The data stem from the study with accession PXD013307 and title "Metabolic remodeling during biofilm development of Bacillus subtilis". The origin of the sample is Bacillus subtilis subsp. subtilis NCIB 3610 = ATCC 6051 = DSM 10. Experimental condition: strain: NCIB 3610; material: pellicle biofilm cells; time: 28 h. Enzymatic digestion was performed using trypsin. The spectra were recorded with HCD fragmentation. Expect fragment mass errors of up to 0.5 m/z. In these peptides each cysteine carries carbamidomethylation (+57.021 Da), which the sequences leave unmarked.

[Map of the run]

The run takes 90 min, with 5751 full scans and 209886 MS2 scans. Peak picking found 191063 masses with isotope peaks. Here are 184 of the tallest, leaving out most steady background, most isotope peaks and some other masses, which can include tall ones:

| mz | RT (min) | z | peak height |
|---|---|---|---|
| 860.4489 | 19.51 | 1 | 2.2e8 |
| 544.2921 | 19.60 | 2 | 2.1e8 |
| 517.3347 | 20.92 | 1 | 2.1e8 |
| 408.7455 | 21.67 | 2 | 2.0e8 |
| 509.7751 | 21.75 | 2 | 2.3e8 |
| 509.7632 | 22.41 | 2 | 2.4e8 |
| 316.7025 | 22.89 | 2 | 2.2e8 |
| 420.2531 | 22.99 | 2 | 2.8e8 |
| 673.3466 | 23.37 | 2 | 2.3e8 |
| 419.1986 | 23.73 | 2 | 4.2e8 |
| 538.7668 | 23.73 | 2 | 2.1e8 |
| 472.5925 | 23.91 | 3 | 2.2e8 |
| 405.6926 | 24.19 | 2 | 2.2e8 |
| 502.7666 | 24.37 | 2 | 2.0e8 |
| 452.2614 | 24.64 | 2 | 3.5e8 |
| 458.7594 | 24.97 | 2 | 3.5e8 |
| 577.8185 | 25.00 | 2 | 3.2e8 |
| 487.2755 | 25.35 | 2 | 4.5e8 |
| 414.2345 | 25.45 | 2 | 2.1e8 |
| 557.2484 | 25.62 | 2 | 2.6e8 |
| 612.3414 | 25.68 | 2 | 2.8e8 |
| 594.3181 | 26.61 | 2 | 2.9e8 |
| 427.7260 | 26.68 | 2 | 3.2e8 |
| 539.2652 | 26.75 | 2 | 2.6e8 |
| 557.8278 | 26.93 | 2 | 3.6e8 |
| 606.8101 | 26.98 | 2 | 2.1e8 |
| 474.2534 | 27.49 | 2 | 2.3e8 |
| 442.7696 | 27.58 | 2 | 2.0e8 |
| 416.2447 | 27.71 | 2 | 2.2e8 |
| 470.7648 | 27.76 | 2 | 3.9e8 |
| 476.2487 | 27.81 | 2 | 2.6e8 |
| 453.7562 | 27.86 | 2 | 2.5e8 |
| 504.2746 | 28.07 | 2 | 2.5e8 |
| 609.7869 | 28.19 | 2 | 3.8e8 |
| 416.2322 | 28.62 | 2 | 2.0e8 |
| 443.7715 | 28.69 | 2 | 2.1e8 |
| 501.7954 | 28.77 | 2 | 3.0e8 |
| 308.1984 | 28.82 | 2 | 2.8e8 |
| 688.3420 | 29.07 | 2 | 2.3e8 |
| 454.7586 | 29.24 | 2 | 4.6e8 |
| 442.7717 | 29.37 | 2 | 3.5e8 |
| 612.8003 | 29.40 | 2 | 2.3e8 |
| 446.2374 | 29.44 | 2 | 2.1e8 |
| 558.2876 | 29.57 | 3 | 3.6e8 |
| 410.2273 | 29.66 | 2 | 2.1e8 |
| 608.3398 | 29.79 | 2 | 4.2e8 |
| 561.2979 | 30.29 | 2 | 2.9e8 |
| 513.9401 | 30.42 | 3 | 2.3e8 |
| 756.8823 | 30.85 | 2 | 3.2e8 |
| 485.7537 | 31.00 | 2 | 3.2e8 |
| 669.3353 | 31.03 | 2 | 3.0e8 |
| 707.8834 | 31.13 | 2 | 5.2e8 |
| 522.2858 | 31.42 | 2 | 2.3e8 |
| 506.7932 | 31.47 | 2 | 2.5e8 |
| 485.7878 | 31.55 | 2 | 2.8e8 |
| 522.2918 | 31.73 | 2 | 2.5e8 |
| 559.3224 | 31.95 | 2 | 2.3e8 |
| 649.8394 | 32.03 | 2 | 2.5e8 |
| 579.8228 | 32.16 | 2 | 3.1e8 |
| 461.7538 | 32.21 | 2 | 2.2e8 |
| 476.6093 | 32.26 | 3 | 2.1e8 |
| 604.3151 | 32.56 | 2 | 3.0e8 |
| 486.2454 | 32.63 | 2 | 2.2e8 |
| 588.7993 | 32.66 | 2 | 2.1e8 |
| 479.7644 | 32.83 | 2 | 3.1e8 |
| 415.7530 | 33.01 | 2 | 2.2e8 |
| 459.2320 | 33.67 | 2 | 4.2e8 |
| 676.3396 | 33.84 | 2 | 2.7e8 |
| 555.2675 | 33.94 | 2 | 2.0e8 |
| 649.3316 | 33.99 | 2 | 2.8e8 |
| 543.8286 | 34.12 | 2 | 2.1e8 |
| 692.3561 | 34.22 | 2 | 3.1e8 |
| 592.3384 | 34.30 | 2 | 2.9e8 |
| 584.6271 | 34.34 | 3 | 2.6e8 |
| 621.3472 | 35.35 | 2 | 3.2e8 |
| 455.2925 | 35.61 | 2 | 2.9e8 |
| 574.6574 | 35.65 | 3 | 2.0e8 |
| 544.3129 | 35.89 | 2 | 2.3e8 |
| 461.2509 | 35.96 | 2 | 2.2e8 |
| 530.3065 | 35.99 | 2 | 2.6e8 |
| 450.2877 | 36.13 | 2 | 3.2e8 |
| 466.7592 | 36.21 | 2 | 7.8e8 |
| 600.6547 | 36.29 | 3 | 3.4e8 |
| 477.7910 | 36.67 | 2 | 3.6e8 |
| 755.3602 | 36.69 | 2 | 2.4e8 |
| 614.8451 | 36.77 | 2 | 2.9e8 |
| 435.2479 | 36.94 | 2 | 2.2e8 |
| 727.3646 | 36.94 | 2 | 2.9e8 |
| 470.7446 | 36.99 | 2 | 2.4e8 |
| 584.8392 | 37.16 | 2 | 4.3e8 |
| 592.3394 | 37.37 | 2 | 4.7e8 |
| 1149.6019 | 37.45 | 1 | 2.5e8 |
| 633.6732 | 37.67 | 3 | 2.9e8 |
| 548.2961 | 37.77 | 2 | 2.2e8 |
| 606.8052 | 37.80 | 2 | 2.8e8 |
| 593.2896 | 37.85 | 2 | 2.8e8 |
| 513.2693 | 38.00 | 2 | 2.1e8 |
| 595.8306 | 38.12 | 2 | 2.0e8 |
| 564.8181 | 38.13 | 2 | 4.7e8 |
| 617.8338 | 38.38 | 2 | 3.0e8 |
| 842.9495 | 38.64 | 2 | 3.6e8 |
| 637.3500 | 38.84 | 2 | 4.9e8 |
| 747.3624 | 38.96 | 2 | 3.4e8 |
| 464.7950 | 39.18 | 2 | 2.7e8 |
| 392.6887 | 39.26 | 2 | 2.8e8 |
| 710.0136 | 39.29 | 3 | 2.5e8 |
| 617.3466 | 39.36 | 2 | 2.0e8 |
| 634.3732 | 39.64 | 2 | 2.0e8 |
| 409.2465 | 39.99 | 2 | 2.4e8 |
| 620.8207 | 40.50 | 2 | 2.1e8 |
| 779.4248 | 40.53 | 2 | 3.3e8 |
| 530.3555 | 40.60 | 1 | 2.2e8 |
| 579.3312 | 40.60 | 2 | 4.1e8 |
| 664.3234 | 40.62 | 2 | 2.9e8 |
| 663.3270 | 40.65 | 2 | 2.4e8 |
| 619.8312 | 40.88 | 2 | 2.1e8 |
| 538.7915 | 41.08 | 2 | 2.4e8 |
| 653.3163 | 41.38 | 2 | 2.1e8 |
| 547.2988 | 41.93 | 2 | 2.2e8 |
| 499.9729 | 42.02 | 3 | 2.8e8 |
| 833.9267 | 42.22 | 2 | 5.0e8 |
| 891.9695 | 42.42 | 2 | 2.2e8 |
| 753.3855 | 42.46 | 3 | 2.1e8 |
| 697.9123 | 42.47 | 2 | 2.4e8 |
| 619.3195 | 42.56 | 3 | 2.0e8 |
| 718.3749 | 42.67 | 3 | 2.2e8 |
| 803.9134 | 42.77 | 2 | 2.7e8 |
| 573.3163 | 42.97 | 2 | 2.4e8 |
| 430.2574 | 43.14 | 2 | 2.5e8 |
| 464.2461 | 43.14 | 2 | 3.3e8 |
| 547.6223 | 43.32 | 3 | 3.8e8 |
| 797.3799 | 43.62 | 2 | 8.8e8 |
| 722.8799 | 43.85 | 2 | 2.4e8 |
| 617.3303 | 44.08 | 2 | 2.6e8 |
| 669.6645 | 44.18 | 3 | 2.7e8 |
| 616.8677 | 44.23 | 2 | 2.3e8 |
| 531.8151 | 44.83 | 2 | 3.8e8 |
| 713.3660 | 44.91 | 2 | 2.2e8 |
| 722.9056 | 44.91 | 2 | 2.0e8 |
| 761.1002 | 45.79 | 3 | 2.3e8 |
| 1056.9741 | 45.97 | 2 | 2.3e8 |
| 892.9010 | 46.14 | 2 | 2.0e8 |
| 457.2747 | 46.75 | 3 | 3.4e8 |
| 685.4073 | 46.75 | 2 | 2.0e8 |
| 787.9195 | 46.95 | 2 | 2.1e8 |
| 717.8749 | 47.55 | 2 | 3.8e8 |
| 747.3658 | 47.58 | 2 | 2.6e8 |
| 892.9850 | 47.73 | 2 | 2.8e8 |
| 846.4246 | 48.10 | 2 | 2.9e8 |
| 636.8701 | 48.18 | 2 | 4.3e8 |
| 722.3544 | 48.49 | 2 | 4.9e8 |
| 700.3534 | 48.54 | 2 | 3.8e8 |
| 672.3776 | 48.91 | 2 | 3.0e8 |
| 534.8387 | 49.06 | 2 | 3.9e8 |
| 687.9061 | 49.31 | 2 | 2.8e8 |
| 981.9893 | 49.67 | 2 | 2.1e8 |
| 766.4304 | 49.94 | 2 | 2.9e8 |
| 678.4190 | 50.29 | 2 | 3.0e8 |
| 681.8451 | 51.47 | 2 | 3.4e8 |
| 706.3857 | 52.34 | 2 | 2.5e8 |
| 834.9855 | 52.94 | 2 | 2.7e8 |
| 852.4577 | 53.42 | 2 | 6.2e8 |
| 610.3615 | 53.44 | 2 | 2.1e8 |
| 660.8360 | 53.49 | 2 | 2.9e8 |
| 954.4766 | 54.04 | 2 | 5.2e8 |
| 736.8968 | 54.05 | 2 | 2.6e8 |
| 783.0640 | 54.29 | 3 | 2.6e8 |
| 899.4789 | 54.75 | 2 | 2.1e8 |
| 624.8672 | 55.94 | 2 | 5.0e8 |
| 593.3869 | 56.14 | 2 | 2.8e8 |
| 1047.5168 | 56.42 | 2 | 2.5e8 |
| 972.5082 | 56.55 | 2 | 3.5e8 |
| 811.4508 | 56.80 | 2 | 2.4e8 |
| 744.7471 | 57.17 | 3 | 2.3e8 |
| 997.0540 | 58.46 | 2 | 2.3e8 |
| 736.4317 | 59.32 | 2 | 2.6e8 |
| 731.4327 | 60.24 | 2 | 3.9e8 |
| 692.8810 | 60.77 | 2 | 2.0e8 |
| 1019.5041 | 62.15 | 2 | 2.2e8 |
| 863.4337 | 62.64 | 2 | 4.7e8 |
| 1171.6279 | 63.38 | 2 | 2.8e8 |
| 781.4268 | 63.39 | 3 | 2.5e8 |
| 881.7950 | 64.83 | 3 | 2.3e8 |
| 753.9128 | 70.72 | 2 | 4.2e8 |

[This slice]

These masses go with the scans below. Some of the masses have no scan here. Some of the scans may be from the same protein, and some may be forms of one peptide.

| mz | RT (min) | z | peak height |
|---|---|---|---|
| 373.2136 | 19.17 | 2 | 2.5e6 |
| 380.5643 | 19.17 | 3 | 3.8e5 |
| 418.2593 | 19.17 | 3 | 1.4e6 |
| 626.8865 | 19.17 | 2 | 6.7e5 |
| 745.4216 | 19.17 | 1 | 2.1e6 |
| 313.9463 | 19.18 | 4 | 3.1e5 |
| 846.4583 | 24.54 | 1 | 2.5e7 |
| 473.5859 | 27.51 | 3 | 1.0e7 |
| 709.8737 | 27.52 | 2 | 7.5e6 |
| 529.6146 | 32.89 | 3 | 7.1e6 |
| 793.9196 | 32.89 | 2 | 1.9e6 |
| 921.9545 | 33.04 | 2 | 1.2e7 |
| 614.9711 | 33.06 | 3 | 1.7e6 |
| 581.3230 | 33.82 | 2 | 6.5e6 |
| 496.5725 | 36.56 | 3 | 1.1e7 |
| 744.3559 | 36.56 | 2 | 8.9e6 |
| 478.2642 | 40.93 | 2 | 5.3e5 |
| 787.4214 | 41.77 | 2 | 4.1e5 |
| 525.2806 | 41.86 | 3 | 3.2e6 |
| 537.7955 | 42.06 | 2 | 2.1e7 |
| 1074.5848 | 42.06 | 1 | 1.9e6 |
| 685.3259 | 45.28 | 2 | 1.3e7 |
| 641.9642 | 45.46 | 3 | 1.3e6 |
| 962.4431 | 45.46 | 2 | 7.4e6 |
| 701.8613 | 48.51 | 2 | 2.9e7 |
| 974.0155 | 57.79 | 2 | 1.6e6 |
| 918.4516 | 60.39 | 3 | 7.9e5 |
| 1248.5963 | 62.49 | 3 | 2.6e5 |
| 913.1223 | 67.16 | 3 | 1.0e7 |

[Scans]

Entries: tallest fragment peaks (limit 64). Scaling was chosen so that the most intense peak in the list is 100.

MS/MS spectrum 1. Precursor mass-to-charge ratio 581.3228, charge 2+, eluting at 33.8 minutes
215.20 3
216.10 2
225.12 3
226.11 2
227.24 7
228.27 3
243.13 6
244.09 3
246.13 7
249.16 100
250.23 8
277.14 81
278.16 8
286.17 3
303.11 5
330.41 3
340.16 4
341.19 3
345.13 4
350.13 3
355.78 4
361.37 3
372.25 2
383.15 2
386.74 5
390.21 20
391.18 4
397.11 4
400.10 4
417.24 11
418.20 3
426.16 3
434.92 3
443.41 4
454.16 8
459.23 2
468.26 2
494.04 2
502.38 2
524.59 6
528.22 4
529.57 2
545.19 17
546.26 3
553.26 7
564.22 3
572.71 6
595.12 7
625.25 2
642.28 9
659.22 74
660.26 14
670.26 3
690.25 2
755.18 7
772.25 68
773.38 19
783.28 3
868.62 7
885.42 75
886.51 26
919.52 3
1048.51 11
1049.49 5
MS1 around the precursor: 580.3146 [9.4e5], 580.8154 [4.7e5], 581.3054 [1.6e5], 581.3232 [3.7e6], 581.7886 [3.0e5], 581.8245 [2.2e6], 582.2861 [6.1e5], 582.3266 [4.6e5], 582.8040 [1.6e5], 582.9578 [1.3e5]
Labelled peaks: [(303.11, "y2+"), (417.24, "y3+"), (545.19, "y4+"), (659.22, "y5+"), (772.25, "y6+"), (885.42, "y7+"), (1048.51, "y8+"), (277.14, "b2+"), (390.21, "b3+"), (286.17, "y2-NH3+"), (400.10, "y3-NH3+"), (528.22, "y4-NH3+"), (642.28, "y5-NH3+"), (372.25, "b3-H2O+"), (249.16, "a2+"), (391.18, "b3+ isotope"), (418.20, "y3+ isotope"), (546.26, "y4+ isotope"), (660.26, "y5+ isotope"), (773.38, "y6+ isotope"), (886.51, "y7+ isotope"), (1049.49, "y8+ isotope")]
Matches:
1) LYLLNQNQR (prob. 99%)
Protein: Plipastatin synthase subunit D (ppsD, P94459)

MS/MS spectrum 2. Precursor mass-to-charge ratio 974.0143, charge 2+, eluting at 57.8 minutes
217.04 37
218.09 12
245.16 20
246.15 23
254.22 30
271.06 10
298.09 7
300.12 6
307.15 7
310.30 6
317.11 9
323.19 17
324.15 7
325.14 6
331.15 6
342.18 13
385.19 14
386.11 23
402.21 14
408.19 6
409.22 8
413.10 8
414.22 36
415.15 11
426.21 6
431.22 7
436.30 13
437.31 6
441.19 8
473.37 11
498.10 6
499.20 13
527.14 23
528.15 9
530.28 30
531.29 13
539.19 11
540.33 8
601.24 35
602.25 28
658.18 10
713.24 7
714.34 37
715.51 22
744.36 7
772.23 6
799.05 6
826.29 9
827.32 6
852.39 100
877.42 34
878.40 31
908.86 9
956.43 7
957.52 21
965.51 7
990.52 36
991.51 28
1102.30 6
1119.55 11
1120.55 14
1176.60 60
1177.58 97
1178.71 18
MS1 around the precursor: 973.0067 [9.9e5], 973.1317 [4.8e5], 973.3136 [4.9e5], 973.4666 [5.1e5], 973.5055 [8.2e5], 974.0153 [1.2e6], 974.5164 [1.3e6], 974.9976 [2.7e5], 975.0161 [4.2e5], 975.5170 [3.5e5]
Labelled peaks: [(246.15, "y2+"), (402.21, "y4+"), (473.37, "y5+"), (530.28, "y6+"), (601.24, "y7+"), (714.34, "y8+"), (877.42, "y9+"), (990.52, "y10+"), (1119.55, "y11+"), (1176.60, "y12+"), (852.39, "y17++"), (245.16, "b2+"), (342.18, "b3+"), (441.19, "b4+"), (498.10, "b5+"), (658.18, "b6+"), (957.52, "b9+"), (385.19, "y4-NH3+"), (217.04, "a2+"), (531.29, "y6+ isotope"), (715.51, "y8+ isotope"), (991.51, "y10+ isotope")]
Matches:
1) MLPVGCIGELYIAGAGVAR (prob. 99%)
Protein: Plipastatin synthase subunit D (ppsD, P94459)

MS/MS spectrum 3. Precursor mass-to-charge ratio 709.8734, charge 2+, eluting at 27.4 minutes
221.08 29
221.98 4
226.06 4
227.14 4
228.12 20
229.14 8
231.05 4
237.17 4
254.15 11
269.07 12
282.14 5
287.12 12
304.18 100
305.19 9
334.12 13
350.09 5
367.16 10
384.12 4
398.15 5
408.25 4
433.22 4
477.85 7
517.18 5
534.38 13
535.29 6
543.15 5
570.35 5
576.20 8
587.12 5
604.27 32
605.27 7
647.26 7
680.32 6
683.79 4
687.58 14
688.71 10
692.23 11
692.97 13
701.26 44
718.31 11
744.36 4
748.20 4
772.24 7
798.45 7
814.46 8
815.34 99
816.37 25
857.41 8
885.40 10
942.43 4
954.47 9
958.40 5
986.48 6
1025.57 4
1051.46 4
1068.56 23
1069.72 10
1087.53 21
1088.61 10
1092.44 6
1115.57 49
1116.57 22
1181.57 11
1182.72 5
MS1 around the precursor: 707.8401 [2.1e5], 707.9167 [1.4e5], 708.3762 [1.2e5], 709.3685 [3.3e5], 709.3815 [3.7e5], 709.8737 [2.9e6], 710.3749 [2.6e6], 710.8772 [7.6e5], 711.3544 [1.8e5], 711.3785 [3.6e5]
Labelled peaks: [(304.18, "y2+"), (433.22, "y3+"), (647.26, "y5+"), (718.31, "y6+"), (815.34, "y7+"), (408.25, "y7++"), (543.15, "y9++"), (221.08, "b2+"), (334.12, "b3+"), (604.27, "b5+"), (772.24, "b7+"), (885.40, "b8+"), (986.48, "b9+"), (1115.57, "b10+"), (287.12, "y2-NH3+"), (517.18, "y4-NH3+"), (954.47, "y8-NH3+"), (1068.56, "y9-NH3+"), (1181.57, "y10-NH3+"), (587.12, "b5-NH3+"), (576.20, "a5+"), (744.36, "a7+"), (857.41, "a8+"), (1087.53, "a10+"), (534.38, "y9-H2O++ or y4+"), (605.27, "b5+ isotope"), (816.37, "y7+ isotope"), (1069.72, "y9-NH3+ isotope"), (1116.57, "b10+ isotope"), (1182.72, "y10-NH3+ isotope")]
Matches:
1) GYLNRPALTEER (prob. 99%)
Protein: Plipastatin synthase subunit D (ppsD, P94459) (or a close relative)

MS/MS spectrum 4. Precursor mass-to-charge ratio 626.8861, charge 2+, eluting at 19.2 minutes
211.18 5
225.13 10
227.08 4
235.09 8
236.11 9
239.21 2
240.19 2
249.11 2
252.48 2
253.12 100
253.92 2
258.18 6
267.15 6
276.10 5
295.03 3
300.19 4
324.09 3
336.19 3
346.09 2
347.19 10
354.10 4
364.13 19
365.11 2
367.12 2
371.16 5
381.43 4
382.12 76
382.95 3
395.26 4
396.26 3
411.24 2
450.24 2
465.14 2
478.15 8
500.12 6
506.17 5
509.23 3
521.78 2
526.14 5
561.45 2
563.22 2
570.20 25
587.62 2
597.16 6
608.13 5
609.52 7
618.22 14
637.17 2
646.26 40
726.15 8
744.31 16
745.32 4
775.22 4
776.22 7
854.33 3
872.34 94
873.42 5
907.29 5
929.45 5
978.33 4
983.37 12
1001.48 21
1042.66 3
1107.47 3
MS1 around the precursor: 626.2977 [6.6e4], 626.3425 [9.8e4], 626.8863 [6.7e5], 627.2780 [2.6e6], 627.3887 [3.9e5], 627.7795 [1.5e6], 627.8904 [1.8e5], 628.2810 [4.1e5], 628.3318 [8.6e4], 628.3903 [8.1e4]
Labelled peaks: [(411.24, "y3+"), (744.31, "y6+"), (872.34, "y7+"), (929.45, "y8+"), (1042.66, "y9+"), (521.78, "y9++"), (570.20, "y10++"), (211.18, "b2+"), (509.23, "b5+"), (364.13, "b4-NH3+ or y6-NH3++"), (745.32, "y6+ isotope"), (873.42, "y7+ isotope")]
Matches:
1) IPIGKPVHHVR (prob. 99%)
Protein: Plipastatin synthase subunit D (ppsD, P94459)

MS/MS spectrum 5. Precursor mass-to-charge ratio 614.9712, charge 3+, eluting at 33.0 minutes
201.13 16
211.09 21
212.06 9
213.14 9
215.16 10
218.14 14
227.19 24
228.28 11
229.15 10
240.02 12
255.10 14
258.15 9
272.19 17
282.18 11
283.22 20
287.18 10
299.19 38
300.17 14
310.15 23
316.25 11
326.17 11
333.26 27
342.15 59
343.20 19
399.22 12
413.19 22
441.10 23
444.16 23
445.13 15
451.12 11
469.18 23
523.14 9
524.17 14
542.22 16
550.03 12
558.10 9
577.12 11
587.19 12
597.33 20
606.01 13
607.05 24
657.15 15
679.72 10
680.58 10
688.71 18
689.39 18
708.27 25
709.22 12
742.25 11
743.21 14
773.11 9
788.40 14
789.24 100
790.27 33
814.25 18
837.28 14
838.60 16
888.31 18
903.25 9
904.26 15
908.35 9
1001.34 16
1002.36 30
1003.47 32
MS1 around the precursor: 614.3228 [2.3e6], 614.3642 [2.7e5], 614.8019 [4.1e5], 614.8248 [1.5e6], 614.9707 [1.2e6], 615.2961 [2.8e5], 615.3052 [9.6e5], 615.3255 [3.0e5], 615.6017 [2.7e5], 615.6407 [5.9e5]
Labelled peaks: [(272.19, "y2+"), (444.16, "y4+"), (708.27, "y6+"), (837.28, "y7+"), (908.35, "y8+"), (688.71, "y14++"), (773.11, "y16++"), (299.19, "b3+"), (255.10, "y2-NH3+"), (326.17, "y3-NH3+"), (709.22, "y6+ isotope")]
Matches:
1) NALPAPGGAADAETYTAPR (prob. 99%)
Protein: Plipastatin synthase subunit D (ppsD, P94459) (or a close relative)

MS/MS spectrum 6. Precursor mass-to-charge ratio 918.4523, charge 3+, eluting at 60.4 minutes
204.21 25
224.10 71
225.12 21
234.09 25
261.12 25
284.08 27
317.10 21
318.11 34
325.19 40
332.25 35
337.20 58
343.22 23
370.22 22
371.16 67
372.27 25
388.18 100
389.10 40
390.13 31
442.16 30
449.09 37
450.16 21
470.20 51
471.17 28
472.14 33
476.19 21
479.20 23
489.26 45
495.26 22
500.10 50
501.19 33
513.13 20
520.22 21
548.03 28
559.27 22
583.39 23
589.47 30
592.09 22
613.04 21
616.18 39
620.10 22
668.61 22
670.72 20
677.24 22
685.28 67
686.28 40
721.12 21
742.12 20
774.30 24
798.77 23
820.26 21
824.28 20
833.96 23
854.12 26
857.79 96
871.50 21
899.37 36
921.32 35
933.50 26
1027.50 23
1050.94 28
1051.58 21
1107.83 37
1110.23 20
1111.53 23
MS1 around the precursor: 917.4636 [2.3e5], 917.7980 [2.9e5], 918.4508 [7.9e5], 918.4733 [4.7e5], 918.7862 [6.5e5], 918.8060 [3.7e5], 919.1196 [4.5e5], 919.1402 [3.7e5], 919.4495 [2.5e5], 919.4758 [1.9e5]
Labelled peaks: [(204.21, "y2+"), (388.18, "y4+"), (489.26, "y5+"), (685.28, "y7+"), (343.22, "y7++"), (774.30, "b7+"), (370.22, "y4-H2O+"), (1111.53, "y10-NH3+"), (871.50, "y8+ or b8+")]
Matches:
1) LLPGYMVPAYMIEM(ox)EQWPVTPSGK (prob. 50%)
2) LLPGYMVPAYM(ox)IEMEQWPVTPSGK (prob. 30%)
3) LLPGYM(ox)VPAYMIEMEQWPVTPSGK (prob. 10%)
Positional isomers that this scan does not fully resolve.
Protein: Plipastatin synthase subunit D (ppsD, P94459) (or a close relative)

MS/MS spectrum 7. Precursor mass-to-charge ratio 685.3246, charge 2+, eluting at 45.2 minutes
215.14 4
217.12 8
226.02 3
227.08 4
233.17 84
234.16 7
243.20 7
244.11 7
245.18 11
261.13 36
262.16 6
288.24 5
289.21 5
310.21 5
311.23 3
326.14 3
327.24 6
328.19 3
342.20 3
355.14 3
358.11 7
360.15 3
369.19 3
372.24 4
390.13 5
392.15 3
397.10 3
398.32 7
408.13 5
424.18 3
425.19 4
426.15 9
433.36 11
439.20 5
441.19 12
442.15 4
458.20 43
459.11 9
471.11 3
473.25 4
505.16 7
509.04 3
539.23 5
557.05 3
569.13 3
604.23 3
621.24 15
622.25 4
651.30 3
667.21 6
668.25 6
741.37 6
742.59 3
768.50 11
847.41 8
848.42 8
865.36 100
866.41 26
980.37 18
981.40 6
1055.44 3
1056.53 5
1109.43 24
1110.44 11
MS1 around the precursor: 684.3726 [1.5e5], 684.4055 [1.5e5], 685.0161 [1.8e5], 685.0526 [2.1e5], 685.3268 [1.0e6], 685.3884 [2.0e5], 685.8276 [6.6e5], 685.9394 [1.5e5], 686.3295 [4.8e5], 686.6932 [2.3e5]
Labelled peaks: [(458.20, "y4+"), (621.24, "y5+"), (768.50, "y6+"), (865.36, "y7+"), (433.36, "y7++"), (980.37, "y8+"), (1109.43, "y9+"), (261.13, "b2+"), (390.13, "b3+"), (505.16, "b4+"), (441.19, "y4-NH3+"), (604.23, "y5-NH3+"), (847.41, "y7-H2O+"), (243.20, "b2-H2O+"), (372.24, "b3-H2O+"), (233.17, "a2+"), (442.15, "y4-NH3+ isotope"), (459.11, "y4+ isotope"), (622.25, "y5+ isotope"), (866.41, "y7+ isotope"), (1110.44, "y9+ isotope")]
Matches:
1) FLEDPFYPGER (prob. 99%)
Protein: Plipastatin synthase subunit D (ppsD, P94459) (or a close relative)

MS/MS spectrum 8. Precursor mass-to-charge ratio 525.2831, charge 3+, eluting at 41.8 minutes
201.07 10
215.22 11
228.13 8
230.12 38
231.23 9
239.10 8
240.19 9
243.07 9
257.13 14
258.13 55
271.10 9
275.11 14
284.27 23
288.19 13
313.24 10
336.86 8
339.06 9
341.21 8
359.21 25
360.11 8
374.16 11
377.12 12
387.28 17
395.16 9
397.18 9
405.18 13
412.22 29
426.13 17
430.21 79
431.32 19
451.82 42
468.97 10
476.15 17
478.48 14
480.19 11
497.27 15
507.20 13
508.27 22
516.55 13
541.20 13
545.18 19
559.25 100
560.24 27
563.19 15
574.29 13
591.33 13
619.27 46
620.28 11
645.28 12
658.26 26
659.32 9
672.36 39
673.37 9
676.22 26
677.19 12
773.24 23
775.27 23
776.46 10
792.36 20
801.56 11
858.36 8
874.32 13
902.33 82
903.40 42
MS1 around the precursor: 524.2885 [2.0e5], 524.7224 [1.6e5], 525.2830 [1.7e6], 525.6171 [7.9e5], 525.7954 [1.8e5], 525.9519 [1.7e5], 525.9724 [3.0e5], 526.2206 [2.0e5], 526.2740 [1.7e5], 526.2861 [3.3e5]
Labelled peaks: [(288.19, "y2+"), (359.21, "y3+"), (430.21, "y4+"), (559.25, "y5+"), (672.36, "y6+"), (858.36, "y8+"), (478.48, "y9++"), (377.12, "b3+"), (619.27, "b5+"), (773.24, "b7+"), (387.28, "b7++"), (902.33, "b8+"), (451.82, "b8++"), (508.27, "b9++"), (271.10, "y2-NH3+"), (341.21, "y3-H2O+"), (412.22, "y4-H2O+"), (541.20, "y5-H2O+"), (431.32, "y4+ isotope"), (560.24, "y5+ isotope"), (620.28, "b5+ isotope"), (673.37, "y6+ isotope"), (903.40, "b8+ isotope")]
Matches:
1) GYRIEPGEIEAALR (prob. 99%)
Protein: Plipastatin synthase subunit D (ppsD, P94459) (or a close relative)

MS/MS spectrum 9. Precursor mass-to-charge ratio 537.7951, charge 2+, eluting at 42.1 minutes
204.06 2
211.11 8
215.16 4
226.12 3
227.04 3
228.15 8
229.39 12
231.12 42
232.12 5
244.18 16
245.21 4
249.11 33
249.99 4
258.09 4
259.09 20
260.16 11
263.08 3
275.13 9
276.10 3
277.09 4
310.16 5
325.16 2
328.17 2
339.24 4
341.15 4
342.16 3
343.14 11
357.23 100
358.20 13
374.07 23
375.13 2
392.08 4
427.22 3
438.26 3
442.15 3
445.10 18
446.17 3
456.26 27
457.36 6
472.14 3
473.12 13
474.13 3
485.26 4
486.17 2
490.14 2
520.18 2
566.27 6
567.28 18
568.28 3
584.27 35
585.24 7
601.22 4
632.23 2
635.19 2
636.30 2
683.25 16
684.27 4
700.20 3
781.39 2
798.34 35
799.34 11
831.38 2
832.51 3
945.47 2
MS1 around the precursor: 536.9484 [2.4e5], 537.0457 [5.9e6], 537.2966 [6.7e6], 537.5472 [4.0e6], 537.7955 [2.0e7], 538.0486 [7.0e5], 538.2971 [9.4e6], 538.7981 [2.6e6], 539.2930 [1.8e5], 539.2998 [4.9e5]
Labelled peaks: [(260.16, "y2+"), (357.23, "y3+"), (456.26, "y4+"), (584.27, "y5+"), (683.25, "y6+"), (798.34, "y7+"), (945.47, "y8+"), (277.09, "b2+"), (392.08, "b3+"), (339.24, "y3-H2O+"), (438.26, "y4-H2O+"), (566.27, "y5-H2O+"), (567.28, "y5-NH3+"), (781.39, "y7-NH3+"), (259.09, "b2-H2O+"), (374.07, "b3-H2O+"), (473.12, "b4-H2O+"), (601.22, "b5-H2O+"), (700.20, "b6-H2O+"), (249.11, "a2+"), (358.20, "y3+ isotope"), (375.13, "b3-H2O+ isotope"), (457.36, "y4+ isotope"), (474.13, "b4-H2O+ isotope"), (568.28, "y5-NH3+ isotope"), (585.24, "y5+ isotope"), (684.27, "y6+ isotope"), (799.34, "y7+ isotope")]
Matches:
1) EFDVQVPLK (prob. 99%)
Protein: Plipastatin synthase subunit D (ppsD, P94459) (or a close relative)

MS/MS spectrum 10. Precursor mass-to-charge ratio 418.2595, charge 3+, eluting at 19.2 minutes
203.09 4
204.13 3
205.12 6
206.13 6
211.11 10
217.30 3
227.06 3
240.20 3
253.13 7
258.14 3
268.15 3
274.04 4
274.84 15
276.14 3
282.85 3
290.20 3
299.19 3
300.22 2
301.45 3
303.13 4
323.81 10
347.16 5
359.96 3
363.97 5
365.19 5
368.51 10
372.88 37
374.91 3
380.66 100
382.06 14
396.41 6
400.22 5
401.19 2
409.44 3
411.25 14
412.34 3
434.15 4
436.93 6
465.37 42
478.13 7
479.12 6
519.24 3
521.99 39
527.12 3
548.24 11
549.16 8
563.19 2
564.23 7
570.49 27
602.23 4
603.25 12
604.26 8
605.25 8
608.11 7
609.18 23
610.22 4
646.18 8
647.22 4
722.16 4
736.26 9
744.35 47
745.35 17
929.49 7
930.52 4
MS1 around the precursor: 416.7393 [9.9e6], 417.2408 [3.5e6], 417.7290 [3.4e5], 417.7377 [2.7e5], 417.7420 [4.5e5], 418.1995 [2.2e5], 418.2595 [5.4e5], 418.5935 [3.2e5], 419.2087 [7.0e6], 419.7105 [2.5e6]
The same neutral mass as scan 4, at another charge and at about the same time. Shared peaks include scan 4's b2+, y3+, y6+, y8+, y9++ and y10++.
Labelled peaks: [(274.04, "y2+"), (411.25, "y3+"), (548.24, "y4+"), (274.84, "y4++"), (744.35, "y6+"), (372.88, "y6++"), (929.49, "y8+"), (465.37, "y8++"), (521.99, "y9++"), (570.49, "y10++"), (380.66, "y10+++"), (211.11, "b2+"), (412.34, "y3+ isotope"), (745.35, "y6+ isotope"), (930.52, "y8+ isotope")]
Matches:
1) IPIGKPVHHVR (prob. 99%)
Protein: Plipastatin synthase subunit D (ppsD, P94459)

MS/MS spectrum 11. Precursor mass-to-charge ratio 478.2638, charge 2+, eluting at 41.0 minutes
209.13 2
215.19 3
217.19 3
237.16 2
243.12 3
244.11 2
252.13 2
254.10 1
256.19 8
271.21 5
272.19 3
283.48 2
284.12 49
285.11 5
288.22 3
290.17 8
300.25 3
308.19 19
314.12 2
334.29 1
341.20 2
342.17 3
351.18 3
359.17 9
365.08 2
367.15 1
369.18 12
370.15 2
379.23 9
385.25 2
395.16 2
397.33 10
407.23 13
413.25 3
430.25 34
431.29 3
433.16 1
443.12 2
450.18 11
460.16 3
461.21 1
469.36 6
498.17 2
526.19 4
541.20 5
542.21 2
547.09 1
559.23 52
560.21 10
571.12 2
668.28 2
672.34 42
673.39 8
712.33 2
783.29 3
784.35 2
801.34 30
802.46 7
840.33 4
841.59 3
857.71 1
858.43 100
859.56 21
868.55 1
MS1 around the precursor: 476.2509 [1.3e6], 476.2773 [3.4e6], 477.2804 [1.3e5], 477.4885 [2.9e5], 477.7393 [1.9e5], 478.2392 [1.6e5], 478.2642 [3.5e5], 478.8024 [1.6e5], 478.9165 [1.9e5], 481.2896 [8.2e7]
Compared with scan 8, the neutral mass is about 618.31 Da lighter. Shared peaks include scan 8's y2+, y3+, y4+, y5+, y6+ and y8+. Moved by the same mass: scan 8's b8+ to 284.12 (b3+ here).
Labelled peaks: [(288.22, "y2+"), (359.17, "y3+"), (430.25, "y4+"), (559.23, "y5+"), (672.34, "y6+"), (801.34, "y7+"), (858.43, "y8+"), (284.12, "b3+"), (397.33, "b4+"), (526.19, "b5+"), (342.17, "y3-NH3+"), (413.25, "y4-NH3+"), (541.20, "y5-H2O+"), (783.29, "y7-H2O+"), (840.33, "y8-H2O+"), (379.23, "b4-H2O+"), (256.19, "a3+"), (369.18, "a4+"), (469.36, "precursor-H2O++"), (431.29, "y4+ isotope"), (560.21, "y5+ isotope"), (673.39, "y6+ isotope"), (802.46, "y7+ isotope"), (859.56, "y8+ isotope")]
Matches:
1) PGEIEAALR (prob. 99%)
Protein: Plipastatin synthase subunit D (ppsD, P94459) (or a close relative)

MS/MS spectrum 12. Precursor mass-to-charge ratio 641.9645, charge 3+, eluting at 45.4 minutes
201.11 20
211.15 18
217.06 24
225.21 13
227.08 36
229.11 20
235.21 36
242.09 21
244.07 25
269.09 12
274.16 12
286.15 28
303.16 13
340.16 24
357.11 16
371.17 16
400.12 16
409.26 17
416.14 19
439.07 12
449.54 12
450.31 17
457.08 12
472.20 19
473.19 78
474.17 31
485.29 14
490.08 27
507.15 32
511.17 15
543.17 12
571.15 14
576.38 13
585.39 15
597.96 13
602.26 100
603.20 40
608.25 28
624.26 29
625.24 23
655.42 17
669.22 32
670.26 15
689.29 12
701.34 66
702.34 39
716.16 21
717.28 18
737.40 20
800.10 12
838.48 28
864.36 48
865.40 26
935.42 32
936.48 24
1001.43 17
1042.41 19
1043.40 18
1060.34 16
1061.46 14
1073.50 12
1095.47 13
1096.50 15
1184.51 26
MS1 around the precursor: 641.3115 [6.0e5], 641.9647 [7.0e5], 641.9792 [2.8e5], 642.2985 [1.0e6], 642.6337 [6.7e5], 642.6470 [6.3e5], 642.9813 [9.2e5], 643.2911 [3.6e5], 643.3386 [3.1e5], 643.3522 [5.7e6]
Labelled peaks: [(303.16, "y2+"), (416.14, "y3+"), (473.19, "y4+"), (602.26, "y5+"), (701.34, "y6+"), (864.36, "y7+"), (935.42, "y8+"), (1095.47, "y9+"), (669.22, "y11++"), (217.06, "b2+"), (490.08, "b5+"), (716.16, "b7+"), (1060.34, "b10+"), (472.20, "b5-H2O+"), (474.17, "y4+ isotope"), (603.20, "y5+ isotope"), (702.34, "y6+ isotope"), (865.40, "y7+ isotope"), (936.48, "y8+ isotope")]
Matches:
1) TDSGEPELCAYVEGLQR (prob. 99%)
Protein: Plipastatin synthase subunit D (ppsD, P94459) (or a close relative)

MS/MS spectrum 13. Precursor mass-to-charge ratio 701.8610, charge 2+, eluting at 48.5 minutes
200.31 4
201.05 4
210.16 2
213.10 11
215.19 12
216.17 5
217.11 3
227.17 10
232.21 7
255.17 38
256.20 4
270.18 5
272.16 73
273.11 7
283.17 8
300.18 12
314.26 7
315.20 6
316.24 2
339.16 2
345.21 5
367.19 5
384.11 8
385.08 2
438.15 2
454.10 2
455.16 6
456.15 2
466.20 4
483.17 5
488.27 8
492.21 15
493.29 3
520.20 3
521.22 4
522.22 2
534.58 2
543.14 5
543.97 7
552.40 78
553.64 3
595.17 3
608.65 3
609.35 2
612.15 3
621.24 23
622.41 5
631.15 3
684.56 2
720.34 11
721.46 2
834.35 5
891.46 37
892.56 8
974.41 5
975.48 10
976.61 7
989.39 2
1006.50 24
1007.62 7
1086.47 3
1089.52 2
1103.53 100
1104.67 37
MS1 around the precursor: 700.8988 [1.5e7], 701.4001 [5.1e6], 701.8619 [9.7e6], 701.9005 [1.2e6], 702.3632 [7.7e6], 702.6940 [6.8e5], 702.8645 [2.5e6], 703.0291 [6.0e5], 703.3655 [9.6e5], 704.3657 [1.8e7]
Labelled peaks: [(232.21, "y2+"), (345.21, "y3+"), (492.21, "y4+"), (621.24, "y5+"), (720.34, "y6+"), (834.35, "y7+"), (891.46, "y8+"), (1006.50, "y9+"), (1103.53, "y10+"), (552.40, "y10++"), (300.18, "b2+"), (215.19, "y2-NH3+"), (989.39, "y9-NH3+"), (1086.47, "y10-NH3+"), (283.17, "b2-NH3+"), (272.16, "a2+"), (493.29, "y4+ isotope"), (622.41, "y5+ isotope"), (721.46, "y6+ isotope"), (892.56, "y8+ isotope"), (1007.62, "y9+ isotope"), (1104.67, "y10+ isotope")]
Matches:
1) WLPDGNVEFLGR (prob. 99%)
Protein: Plipastatin synthase subunit D (ppsD, P94459) (or a close relative)

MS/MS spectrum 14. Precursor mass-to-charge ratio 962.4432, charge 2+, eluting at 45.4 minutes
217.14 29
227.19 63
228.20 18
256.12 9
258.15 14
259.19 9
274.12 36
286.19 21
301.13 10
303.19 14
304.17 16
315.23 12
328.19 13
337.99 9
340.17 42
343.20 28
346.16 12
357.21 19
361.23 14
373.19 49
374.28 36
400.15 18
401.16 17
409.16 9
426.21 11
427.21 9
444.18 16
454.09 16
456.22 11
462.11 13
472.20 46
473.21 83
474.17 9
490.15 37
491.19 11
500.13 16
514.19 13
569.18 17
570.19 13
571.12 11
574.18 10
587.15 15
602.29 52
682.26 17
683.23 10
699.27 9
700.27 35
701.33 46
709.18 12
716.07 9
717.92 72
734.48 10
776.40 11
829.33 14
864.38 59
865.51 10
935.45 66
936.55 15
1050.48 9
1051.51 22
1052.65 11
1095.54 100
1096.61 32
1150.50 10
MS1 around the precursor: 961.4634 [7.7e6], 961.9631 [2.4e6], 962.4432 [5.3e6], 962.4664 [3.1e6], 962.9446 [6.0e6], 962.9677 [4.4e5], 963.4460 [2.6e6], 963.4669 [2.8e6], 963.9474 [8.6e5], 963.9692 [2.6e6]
Same neutral mass as scan 12, in a different charge state and at about the same time. Recurring here: that scan's b5+, y2+, y4+, y5+, y6+, y7+, y8+ and y9+.
Labelled peaks: [(303.19, "y2+"), (473.21, "y4+"), (602.29, "y5+"), (701.33, "y6+"), (864.38, "y7+"), (935.45, "y8+"), (1095.54, "y9+"), (717.92, "y12++"), (217.14, "b2+"), (304.17, "b3+"), (361.23, "b4+"), (490.15, "b5+"), (587.15, "b6+"), (829.33, "b8+"), (456.22, "y4-NH3+"), (472.20, "b5-H2O+"), (569.18, "b6-H2O+"), (462.11, "a5+"), (286.19, "y2-NH3+ or b3-H2O+"), (474.17, "y4+ isotope"), (491.19, "b5+ isotope"), (865.51, "y7+ isotope"), (936.55, "y8+ isotope"), (1096.61, "y9+ isotope")]
Matches:
1) TDSGEPELCAYVEGLQR (prob. 99%)
Protein: Plipastatin synthase subunit D (ppsD, P94459) (or a close relative)

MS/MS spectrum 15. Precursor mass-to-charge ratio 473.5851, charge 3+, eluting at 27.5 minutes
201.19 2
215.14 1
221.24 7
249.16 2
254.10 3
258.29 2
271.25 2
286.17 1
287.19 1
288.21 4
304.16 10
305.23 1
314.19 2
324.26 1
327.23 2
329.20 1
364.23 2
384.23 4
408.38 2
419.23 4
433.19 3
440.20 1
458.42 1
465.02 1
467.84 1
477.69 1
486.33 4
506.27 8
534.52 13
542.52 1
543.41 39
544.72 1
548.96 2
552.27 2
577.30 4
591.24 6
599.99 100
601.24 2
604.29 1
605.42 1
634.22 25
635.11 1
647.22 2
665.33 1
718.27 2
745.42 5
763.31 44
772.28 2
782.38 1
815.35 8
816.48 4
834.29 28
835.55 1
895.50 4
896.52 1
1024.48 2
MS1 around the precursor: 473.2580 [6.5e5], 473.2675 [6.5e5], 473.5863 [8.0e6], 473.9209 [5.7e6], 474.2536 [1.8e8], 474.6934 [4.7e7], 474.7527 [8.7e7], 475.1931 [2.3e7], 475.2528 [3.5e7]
Same neutral mass as scan 3, in a different charge state and at about the same time. Recurring here: that scan's b2+, y2+, y3+, y5+, y7+, y7++ and y9++.
Labelled peaks: [(304.16, "y2+"), (433.19, "y3+"), (647.22, "y5+"), (815.35, "y7+"), (408.38, "y7++"), (486.33, "y8++"), (543.41, "y9++"), (599.99, "y10++"), (221.24, "b2+"), (534.52, "y9-H2O++ or y4+"), (816.48, "y7+ isotope")]
Matches:
1) GYLNRPALTEER (prob. 99%)
Protein: Plipastatin synthase subunit D (ppsD, P94459) (or a close relative)

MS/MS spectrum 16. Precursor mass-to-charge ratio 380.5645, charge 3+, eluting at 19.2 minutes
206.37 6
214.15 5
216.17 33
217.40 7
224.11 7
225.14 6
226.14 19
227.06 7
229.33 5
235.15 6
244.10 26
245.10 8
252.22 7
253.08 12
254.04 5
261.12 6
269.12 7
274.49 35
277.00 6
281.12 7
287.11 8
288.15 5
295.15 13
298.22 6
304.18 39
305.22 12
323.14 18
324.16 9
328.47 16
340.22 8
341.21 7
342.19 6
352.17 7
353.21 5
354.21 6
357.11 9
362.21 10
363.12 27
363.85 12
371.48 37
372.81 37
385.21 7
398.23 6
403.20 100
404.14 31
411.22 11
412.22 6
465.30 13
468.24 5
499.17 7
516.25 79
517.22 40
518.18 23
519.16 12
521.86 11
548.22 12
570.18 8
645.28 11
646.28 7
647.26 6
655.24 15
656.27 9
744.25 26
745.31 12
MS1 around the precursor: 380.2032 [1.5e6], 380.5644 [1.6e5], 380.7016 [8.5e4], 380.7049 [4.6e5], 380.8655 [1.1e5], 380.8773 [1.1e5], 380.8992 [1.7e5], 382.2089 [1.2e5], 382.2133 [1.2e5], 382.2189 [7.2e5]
Compared with scan 10, the neutral mass is about 113.09 Da lighter. The two peak together, so the shorter may have broken off the longer in the ion source. Recurring here: that scan's y3+, y4+, y6+, y6++, y8++ and y9++.
Labelled peaks: [(411.22, "y3+"), (548.22, "y4+"), (744.25, "y6+"), (372.81, "y6++"), (465.30, "y8++"), (521.86, "y9++"), (244.10, "b7+++"), (745.31, "y6+ isotope")]
Matches:
1) PIGKPVHHVR (prob. 80%)
Protein: Plipastatin synthase subunit D (ppsD, P94459), if the peptide is right

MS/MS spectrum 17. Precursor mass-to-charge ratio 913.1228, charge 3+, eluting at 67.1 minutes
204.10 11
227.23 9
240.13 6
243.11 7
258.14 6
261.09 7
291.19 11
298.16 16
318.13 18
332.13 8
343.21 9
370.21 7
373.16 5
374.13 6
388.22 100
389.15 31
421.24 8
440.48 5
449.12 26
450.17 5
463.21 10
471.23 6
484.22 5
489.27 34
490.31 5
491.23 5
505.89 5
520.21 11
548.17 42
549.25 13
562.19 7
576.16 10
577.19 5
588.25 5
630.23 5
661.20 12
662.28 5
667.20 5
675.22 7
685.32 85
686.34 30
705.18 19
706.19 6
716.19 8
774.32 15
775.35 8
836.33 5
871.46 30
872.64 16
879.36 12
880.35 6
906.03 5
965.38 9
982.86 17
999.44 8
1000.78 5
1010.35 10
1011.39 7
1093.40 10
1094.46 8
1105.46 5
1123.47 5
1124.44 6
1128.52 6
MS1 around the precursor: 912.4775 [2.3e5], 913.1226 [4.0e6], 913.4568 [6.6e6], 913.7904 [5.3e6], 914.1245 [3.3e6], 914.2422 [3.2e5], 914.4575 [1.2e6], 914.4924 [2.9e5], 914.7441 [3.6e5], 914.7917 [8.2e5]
Labelled peaks: [(204.10, "y2+"), (291.19, "y3+"), (388.22, "y4+"), (489.27, "y5+"), (588.25, "y6+"), (685.32, "y7+"), (343.21, "y7++"), (999.44, "y9+"), (1128.52, "y10+"), (982.86, "y17++"), (227.23, "b2+"), (774.32, "b7+"), (1105.46, "b10+"), (370.21, "y4-H2O+"), (471.23, "y5-H2O+"), (871.46, "y8+ or b8+"), (389.15, "y4+ isotope"), (490.31, "y5+ isotope"), (686.34, "y7+ isotope"), (775.35, "b7+ isotope")]
Matches:
1) LLPGYMVPAYMIEMEQWPVTPSGK (prob. 99%)
Protein: Plipastatin synthase subunit D (ppsD, P94459) (or a close relative)

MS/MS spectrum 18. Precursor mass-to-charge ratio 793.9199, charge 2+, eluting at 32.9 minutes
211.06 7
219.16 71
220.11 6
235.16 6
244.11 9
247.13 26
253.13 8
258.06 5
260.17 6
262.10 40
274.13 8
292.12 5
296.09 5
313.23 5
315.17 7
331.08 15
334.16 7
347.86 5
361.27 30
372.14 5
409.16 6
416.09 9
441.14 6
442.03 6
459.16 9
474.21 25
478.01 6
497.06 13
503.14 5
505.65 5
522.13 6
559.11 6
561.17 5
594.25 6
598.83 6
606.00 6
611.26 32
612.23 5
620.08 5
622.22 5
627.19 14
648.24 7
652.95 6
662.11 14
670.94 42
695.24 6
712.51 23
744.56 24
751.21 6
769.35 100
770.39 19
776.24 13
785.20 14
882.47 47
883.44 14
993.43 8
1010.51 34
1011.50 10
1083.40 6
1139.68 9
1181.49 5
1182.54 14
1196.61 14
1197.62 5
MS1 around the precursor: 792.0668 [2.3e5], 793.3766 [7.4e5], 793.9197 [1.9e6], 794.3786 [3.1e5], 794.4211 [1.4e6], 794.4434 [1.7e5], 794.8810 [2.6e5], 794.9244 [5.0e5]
Labelled peaks: [(262.10, "y2+"), (361.27, "y3+"), (474.21, "y4+"), (611.26, "y5+"), (712.51, "y6+"), (769.35, "y7+"), (882.47, "y8+"), (1010.51, "y9+"), (1139.68, "y10+"), (1196.61, "y11+"), (598.83, "y11++"), (627.19, "y12++"), (670.94, "y13++"), (744.56, "y14++"), (247.13, "b2+"), (334.16, "b3+"), (244.11, "y2-H2O+"), (594.25, "y5-NH3+"), (695.24, "y6-NH3+"), (993.43, "y9-NH3+"), (559.11, "b6-H2O+"), (219.16, "a2+"), (785.20, "precursor-H2O++"), (612.23, "y5+ isotope"), (770.39, "y7+ isotope"), (883.44, "y8+ isotope"), (1011.50, "y9+ isotope"), (1197.62, "y11+ isotope")]
Matches:
1) VFSGGEQLGTHLVSR (prob. 99%)
Protein: Plipastatin synthase subunit D (ppsD, P94459)

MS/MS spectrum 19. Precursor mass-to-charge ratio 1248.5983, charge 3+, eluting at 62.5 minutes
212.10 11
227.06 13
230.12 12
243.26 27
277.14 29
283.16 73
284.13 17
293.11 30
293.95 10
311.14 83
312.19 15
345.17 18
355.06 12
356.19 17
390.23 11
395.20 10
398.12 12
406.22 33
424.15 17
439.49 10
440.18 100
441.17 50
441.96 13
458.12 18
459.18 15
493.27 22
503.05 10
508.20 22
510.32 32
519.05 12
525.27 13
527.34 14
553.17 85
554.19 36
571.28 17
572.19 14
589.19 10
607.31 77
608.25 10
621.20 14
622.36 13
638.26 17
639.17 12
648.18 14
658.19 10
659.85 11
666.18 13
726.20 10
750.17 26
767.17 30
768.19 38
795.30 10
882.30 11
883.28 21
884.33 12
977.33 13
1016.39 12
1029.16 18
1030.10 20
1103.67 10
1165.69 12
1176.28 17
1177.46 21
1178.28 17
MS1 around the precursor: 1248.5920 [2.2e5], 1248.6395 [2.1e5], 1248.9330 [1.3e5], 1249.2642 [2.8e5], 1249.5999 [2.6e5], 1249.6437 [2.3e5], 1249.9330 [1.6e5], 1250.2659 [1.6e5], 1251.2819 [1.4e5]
Labelled peaks: [(510.32, "y4+"), (607.31, "y5+"), (767.17, "y6+"), (882.30, "y7+"), (659.85, "y11++"), (1177.46, "y21++"), (311.14, "b2+"), (440.18, "b3+"), (553.17, "b4+"), (666.18, "b5+"), (395.20, "y3-H2O+"), (493.27, "y4-NH3+"), (293.11, "b2-H2O+"), (283.16, "a2+"), (554.19, "b4+ isotope"), (608.25, "y5+ isotope")]
Matches:
1) FYELLPNVSITNSYGPTEATVEAAFFDCPPHEK (prob. 90%)
Protein: Plipastatin synthase subunit D (ppsD, P94459)

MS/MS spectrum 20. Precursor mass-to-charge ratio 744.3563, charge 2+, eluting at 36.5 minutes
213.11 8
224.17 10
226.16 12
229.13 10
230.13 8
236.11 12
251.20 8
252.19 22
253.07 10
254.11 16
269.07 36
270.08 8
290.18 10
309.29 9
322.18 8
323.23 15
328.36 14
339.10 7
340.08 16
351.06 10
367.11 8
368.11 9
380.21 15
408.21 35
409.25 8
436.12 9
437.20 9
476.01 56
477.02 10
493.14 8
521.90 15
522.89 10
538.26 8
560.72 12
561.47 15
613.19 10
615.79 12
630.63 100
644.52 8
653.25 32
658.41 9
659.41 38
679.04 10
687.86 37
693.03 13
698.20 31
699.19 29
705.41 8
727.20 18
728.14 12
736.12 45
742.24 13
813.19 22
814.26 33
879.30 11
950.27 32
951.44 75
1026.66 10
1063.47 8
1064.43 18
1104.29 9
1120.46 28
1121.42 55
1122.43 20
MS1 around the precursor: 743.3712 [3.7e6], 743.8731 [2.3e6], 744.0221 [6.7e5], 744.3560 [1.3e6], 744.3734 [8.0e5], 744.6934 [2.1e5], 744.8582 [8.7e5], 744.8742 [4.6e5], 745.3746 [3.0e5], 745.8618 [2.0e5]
Labelled peaks: [(290.18, "y2+"), (437.20, "y3+"), (698.20, "y5+"), (813.19, "y6+"), (950.27, "y7+"), (476.01, "y7++"), (1063.47, "y8+"), (1120.46, "y9+"), (560.72, "y9++"), (269.07, "b3+"), (368.11, "b4+"), (538.26, "b6+"), (251.20, "b3-H2O+"), (351.06, "b4-NH3+"), (340.08, "a4+"), (736.12, "precursor-NH3++")]
Matches:
1) NGPVGIHDNFFDR (prob. 99%)
Protein: Plipastatin synthase subunit D (ppsD, P94459) (or a close relative)

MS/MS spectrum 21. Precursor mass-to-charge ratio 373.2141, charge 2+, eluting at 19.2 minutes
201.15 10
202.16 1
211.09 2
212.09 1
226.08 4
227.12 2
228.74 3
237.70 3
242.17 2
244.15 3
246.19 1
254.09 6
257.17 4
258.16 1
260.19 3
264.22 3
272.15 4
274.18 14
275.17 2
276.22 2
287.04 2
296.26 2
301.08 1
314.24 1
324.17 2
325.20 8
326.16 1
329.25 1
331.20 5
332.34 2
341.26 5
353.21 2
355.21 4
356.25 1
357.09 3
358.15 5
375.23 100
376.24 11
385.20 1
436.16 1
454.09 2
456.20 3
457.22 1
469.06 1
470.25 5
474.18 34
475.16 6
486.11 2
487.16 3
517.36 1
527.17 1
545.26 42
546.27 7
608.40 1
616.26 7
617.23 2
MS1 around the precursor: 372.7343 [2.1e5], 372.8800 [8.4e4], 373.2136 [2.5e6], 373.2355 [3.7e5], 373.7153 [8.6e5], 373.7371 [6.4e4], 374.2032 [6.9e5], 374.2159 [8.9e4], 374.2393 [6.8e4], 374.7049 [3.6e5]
Labelled peaks: [(274.18, "y2+"), (375.23, "y3+"), (474.18, "y4+"), (545.26, "y5+"), (616.26, "y6+"), (201.15, "b2+"), (272.15, "b3+"), (257.17, "y2-NH3+"), (456.20, "y4-H2O+"), (254.09, "b3-H2O+"), (353.21, "b4-H2O+"), (244.15, "a3+"), (376.24, "y3+ isotope"), (475.16, "y4+ isotope"), (546.27, "y5+ isotope"), (617.23, "y6+ isotope")]
Matches:
1) EAAVTVR (prob. 98%)
Protein: Plipastatin synthase subunit D (ppsD, P94459) (or a close relative)

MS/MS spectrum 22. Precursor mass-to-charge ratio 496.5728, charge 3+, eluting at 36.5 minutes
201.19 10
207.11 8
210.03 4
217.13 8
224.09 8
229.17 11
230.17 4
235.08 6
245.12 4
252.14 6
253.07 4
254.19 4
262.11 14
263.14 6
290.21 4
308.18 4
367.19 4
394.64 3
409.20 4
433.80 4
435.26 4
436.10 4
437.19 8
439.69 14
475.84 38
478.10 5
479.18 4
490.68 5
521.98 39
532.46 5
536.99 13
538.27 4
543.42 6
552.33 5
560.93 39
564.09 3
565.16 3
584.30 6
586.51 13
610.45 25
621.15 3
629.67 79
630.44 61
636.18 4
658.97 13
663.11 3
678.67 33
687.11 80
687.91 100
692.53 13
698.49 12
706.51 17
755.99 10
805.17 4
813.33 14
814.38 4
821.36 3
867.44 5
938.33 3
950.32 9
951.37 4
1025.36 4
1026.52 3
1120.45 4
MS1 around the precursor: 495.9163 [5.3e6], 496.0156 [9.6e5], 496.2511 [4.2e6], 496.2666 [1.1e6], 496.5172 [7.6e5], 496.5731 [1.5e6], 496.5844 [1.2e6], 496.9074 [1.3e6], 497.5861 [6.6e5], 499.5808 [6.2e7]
Same neutral mass as scan 20, at another charge and at about the same time. Recurring here: that scan's y2+, y3+, y5+, y6+, y7+, y7++, y9+ and y9++.
Labelled peaks: [(290.21, "y2+"), (437.19, "y3+"), (584.30, "y4+"), (698.49, "y5+"), (813.33, "y6+"), (950.32, "y7+"), (475.84, "y7++"), (532.46, "y8++"), (1120.45, "y9+"), (560.93, "y9++"), (610.45, "y10++"), (658.97, "y11++"), (439.69, "y11+++"), (687.11, "y12++"), (538.27, "b6+"), (252.14, "b3-NH3+"), (814.38, "y6+ isotope"), (951.37, "y7+ isotope")]
Matches:
1) NGPVGIHDNFFDR (prob. 99%)
Protein: Plipastatin synthase subunit D (ppsD, P94459) (or a close relative)

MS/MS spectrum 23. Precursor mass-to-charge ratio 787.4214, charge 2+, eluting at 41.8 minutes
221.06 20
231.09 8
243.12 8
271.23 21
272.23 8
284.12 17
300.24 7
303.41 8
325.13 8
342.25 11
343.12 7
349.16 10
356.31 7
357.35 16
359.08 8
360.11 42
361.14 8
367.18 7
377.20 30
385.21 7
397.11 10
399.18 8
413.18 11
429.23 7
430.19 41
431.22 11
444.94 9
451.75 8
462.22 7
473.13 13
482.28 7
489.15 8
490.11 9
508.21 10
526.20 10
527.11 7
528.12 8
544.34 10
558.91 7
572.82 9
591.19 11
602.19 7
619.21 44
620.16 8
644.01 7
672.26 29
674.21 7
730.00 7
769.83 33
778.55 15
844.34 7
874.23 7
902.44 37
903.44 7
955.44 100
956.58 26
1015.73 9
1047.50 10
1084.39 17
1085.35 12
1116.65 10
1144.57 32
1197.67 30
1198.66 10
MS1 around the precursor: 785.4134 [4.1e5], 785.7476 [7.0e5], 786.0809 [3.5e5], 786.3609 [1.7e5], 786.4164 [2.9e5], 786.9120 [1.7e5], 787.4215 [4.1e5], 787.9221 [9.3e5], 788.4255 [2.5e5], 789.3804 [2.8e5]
Same neutral mass as scan 8, in a different charge state and at about the same time. Recurring here: scan 8's b3+, b5+, b8+, b9++, y4+ and y6+.
Labelled peaks: [(430.19, "y4+"), (672.26, "y6+"), (955.44, "y9+"), (1084.39, "y10+"), (1197.67, "y11+"), (221.06, "b2+"), (377.20, "b3+"), (490.11, "b4+"), (619.21, "b5+"), (902.44, "b8+"), (508.21, "b9++"), (1144.57, "b10+"), (572.82, "b10++"), (342.25, "y3-NH3+"), (413.18, "y4-NH3+"), (360.11, "b3-NH3+"), (473.13, "b4-NH3+"), (602.19, "b5-NH3+"), (349.16, "a3+"), (462.22, "a4+"), (591.19, "a5+"), (778.55, "precursor-H2O++"), (361.14, "b3-NH3+ isotope"), (431.22, "y4+ isotope"), (620.16, "b5+ isotope"), (903.44, "b8+ isotope"), (956.58, "y9+ isotope"), (1085.35, "y10+ isotope"), (1198.66, "y11+ isotope")]
Matches:
1) GYRIEPGEIEAALR (prob. 99%)
Protein: Plipastatin synthase subunit D (ppsD, P94459) (or a close relative)

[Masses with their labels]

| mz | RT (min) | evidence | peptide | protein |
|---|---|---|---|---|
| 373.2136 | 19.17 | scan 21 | EAAVTVR | ppsD (or a close relative) |
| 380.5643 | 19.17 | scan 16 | PIGKPVHHVR (uncertain) | ppsD, if the peptide is right |
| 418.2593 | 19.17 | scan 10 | IPIGKPVHHVR | ppsD |
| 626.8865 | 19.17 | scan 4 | IPIGKPVHHVR | ppsD |
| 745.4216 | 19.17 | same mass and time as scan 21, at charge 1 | EAAVTVR | ppsD (or a close relative) |
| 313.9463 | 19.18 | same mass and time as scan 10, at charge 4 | IPIGKPVHHVR | ppsD |
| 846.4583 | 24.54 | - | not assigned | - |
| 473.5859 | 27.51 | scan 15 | GYLNRPALTEER | ppsD (or a close relative) |
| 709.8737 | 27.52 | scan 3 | GYLNRPALTEER | ppsD (or a close relative) |
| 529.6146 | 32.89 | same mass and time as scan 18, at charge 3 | VFSGGEQLGTHLVSR | ppsD |
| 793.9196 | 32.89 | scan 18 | VFSGGEQLGTHLVSR | ppsD |
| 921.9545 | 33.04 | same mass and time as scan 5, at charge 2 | NALPAPGGAADAETYTAPR | ppsD (or a close relative) |
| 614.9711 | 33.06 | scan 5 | NALPAPGGAADAETYTAPR | ppsD (or a close relative) |
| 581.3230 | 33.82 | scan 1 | LYLLNQNQR | ppsD |
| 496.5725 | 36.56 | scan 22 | NGPVGIHDNFFDR | ppsD (or a close relative) |
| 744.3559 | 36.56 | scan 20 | NGPVGIHDNFFDR | ppsD (or a close relative) |
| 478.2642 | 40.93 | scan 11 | PGEIEAALR | ppsD (or a close relative) |
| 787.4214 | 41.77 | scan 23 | GYRIEPGEIEAALR | ppsD (or a close relative) |
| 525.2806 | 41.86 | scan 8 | GYRIEPGEIEAALR | ppsD (or a close relative) |
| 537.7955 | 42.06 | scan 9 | EFDVQVPLK | ppsD (or a close relative) |
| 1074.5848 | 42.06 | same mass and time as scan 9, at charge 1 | EFDVQVPLK | ppsD (or a close relative) |
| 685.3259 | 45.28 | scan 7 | FLEDPFYPGER | ppsD (or a close relative) |
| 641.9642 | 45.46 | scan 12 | TDSGEPELCAYVEGLQR | ppsD (or a close relative) |
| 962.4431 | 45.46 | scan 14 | TDSGEPELCAYVEGLQR | ppsD (or a close relative) |
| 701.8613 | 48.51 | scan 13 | WLPDGNVEFLGR | ppsD (or a close relative) |
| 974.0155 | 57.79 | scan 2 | MLPVGCIGELYIAGAGVAR | ppsD |
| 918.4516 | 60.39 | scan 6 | LLPGYMVPAYMIEM(ox)EQWPVTPSGK (site uncertain) | ppsD (or a close relative) |
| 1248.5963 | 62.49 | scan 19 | FYELLPNVSITNSYGPTEATVEAAFFDCPPHEK | ppsD |
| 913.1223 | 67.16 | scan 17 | LLPGYMVPAYMIEMEQWPVTPSGK | ppsD (or a close relative) |

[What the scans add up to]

- Scans 1, 2, 3, 4, 5, 6, 7, 8, 9, 10, 11, 12, 13, 14, 15, 17, 18, 19, 20, 21, 22 and 23: 16 peptides of Plipastatin synthase subunit D (ppsD, P94459). These scans cover residues 1759-1806, 1810-1871, 1881-1892, 1901-1914, 1921-1944, 1954-1977, 1981-1999, 2016-2028 and 2045-2053 of its 3603 residues. 11 of the peptides could also come from a close relative. Scan 16 may belong here too.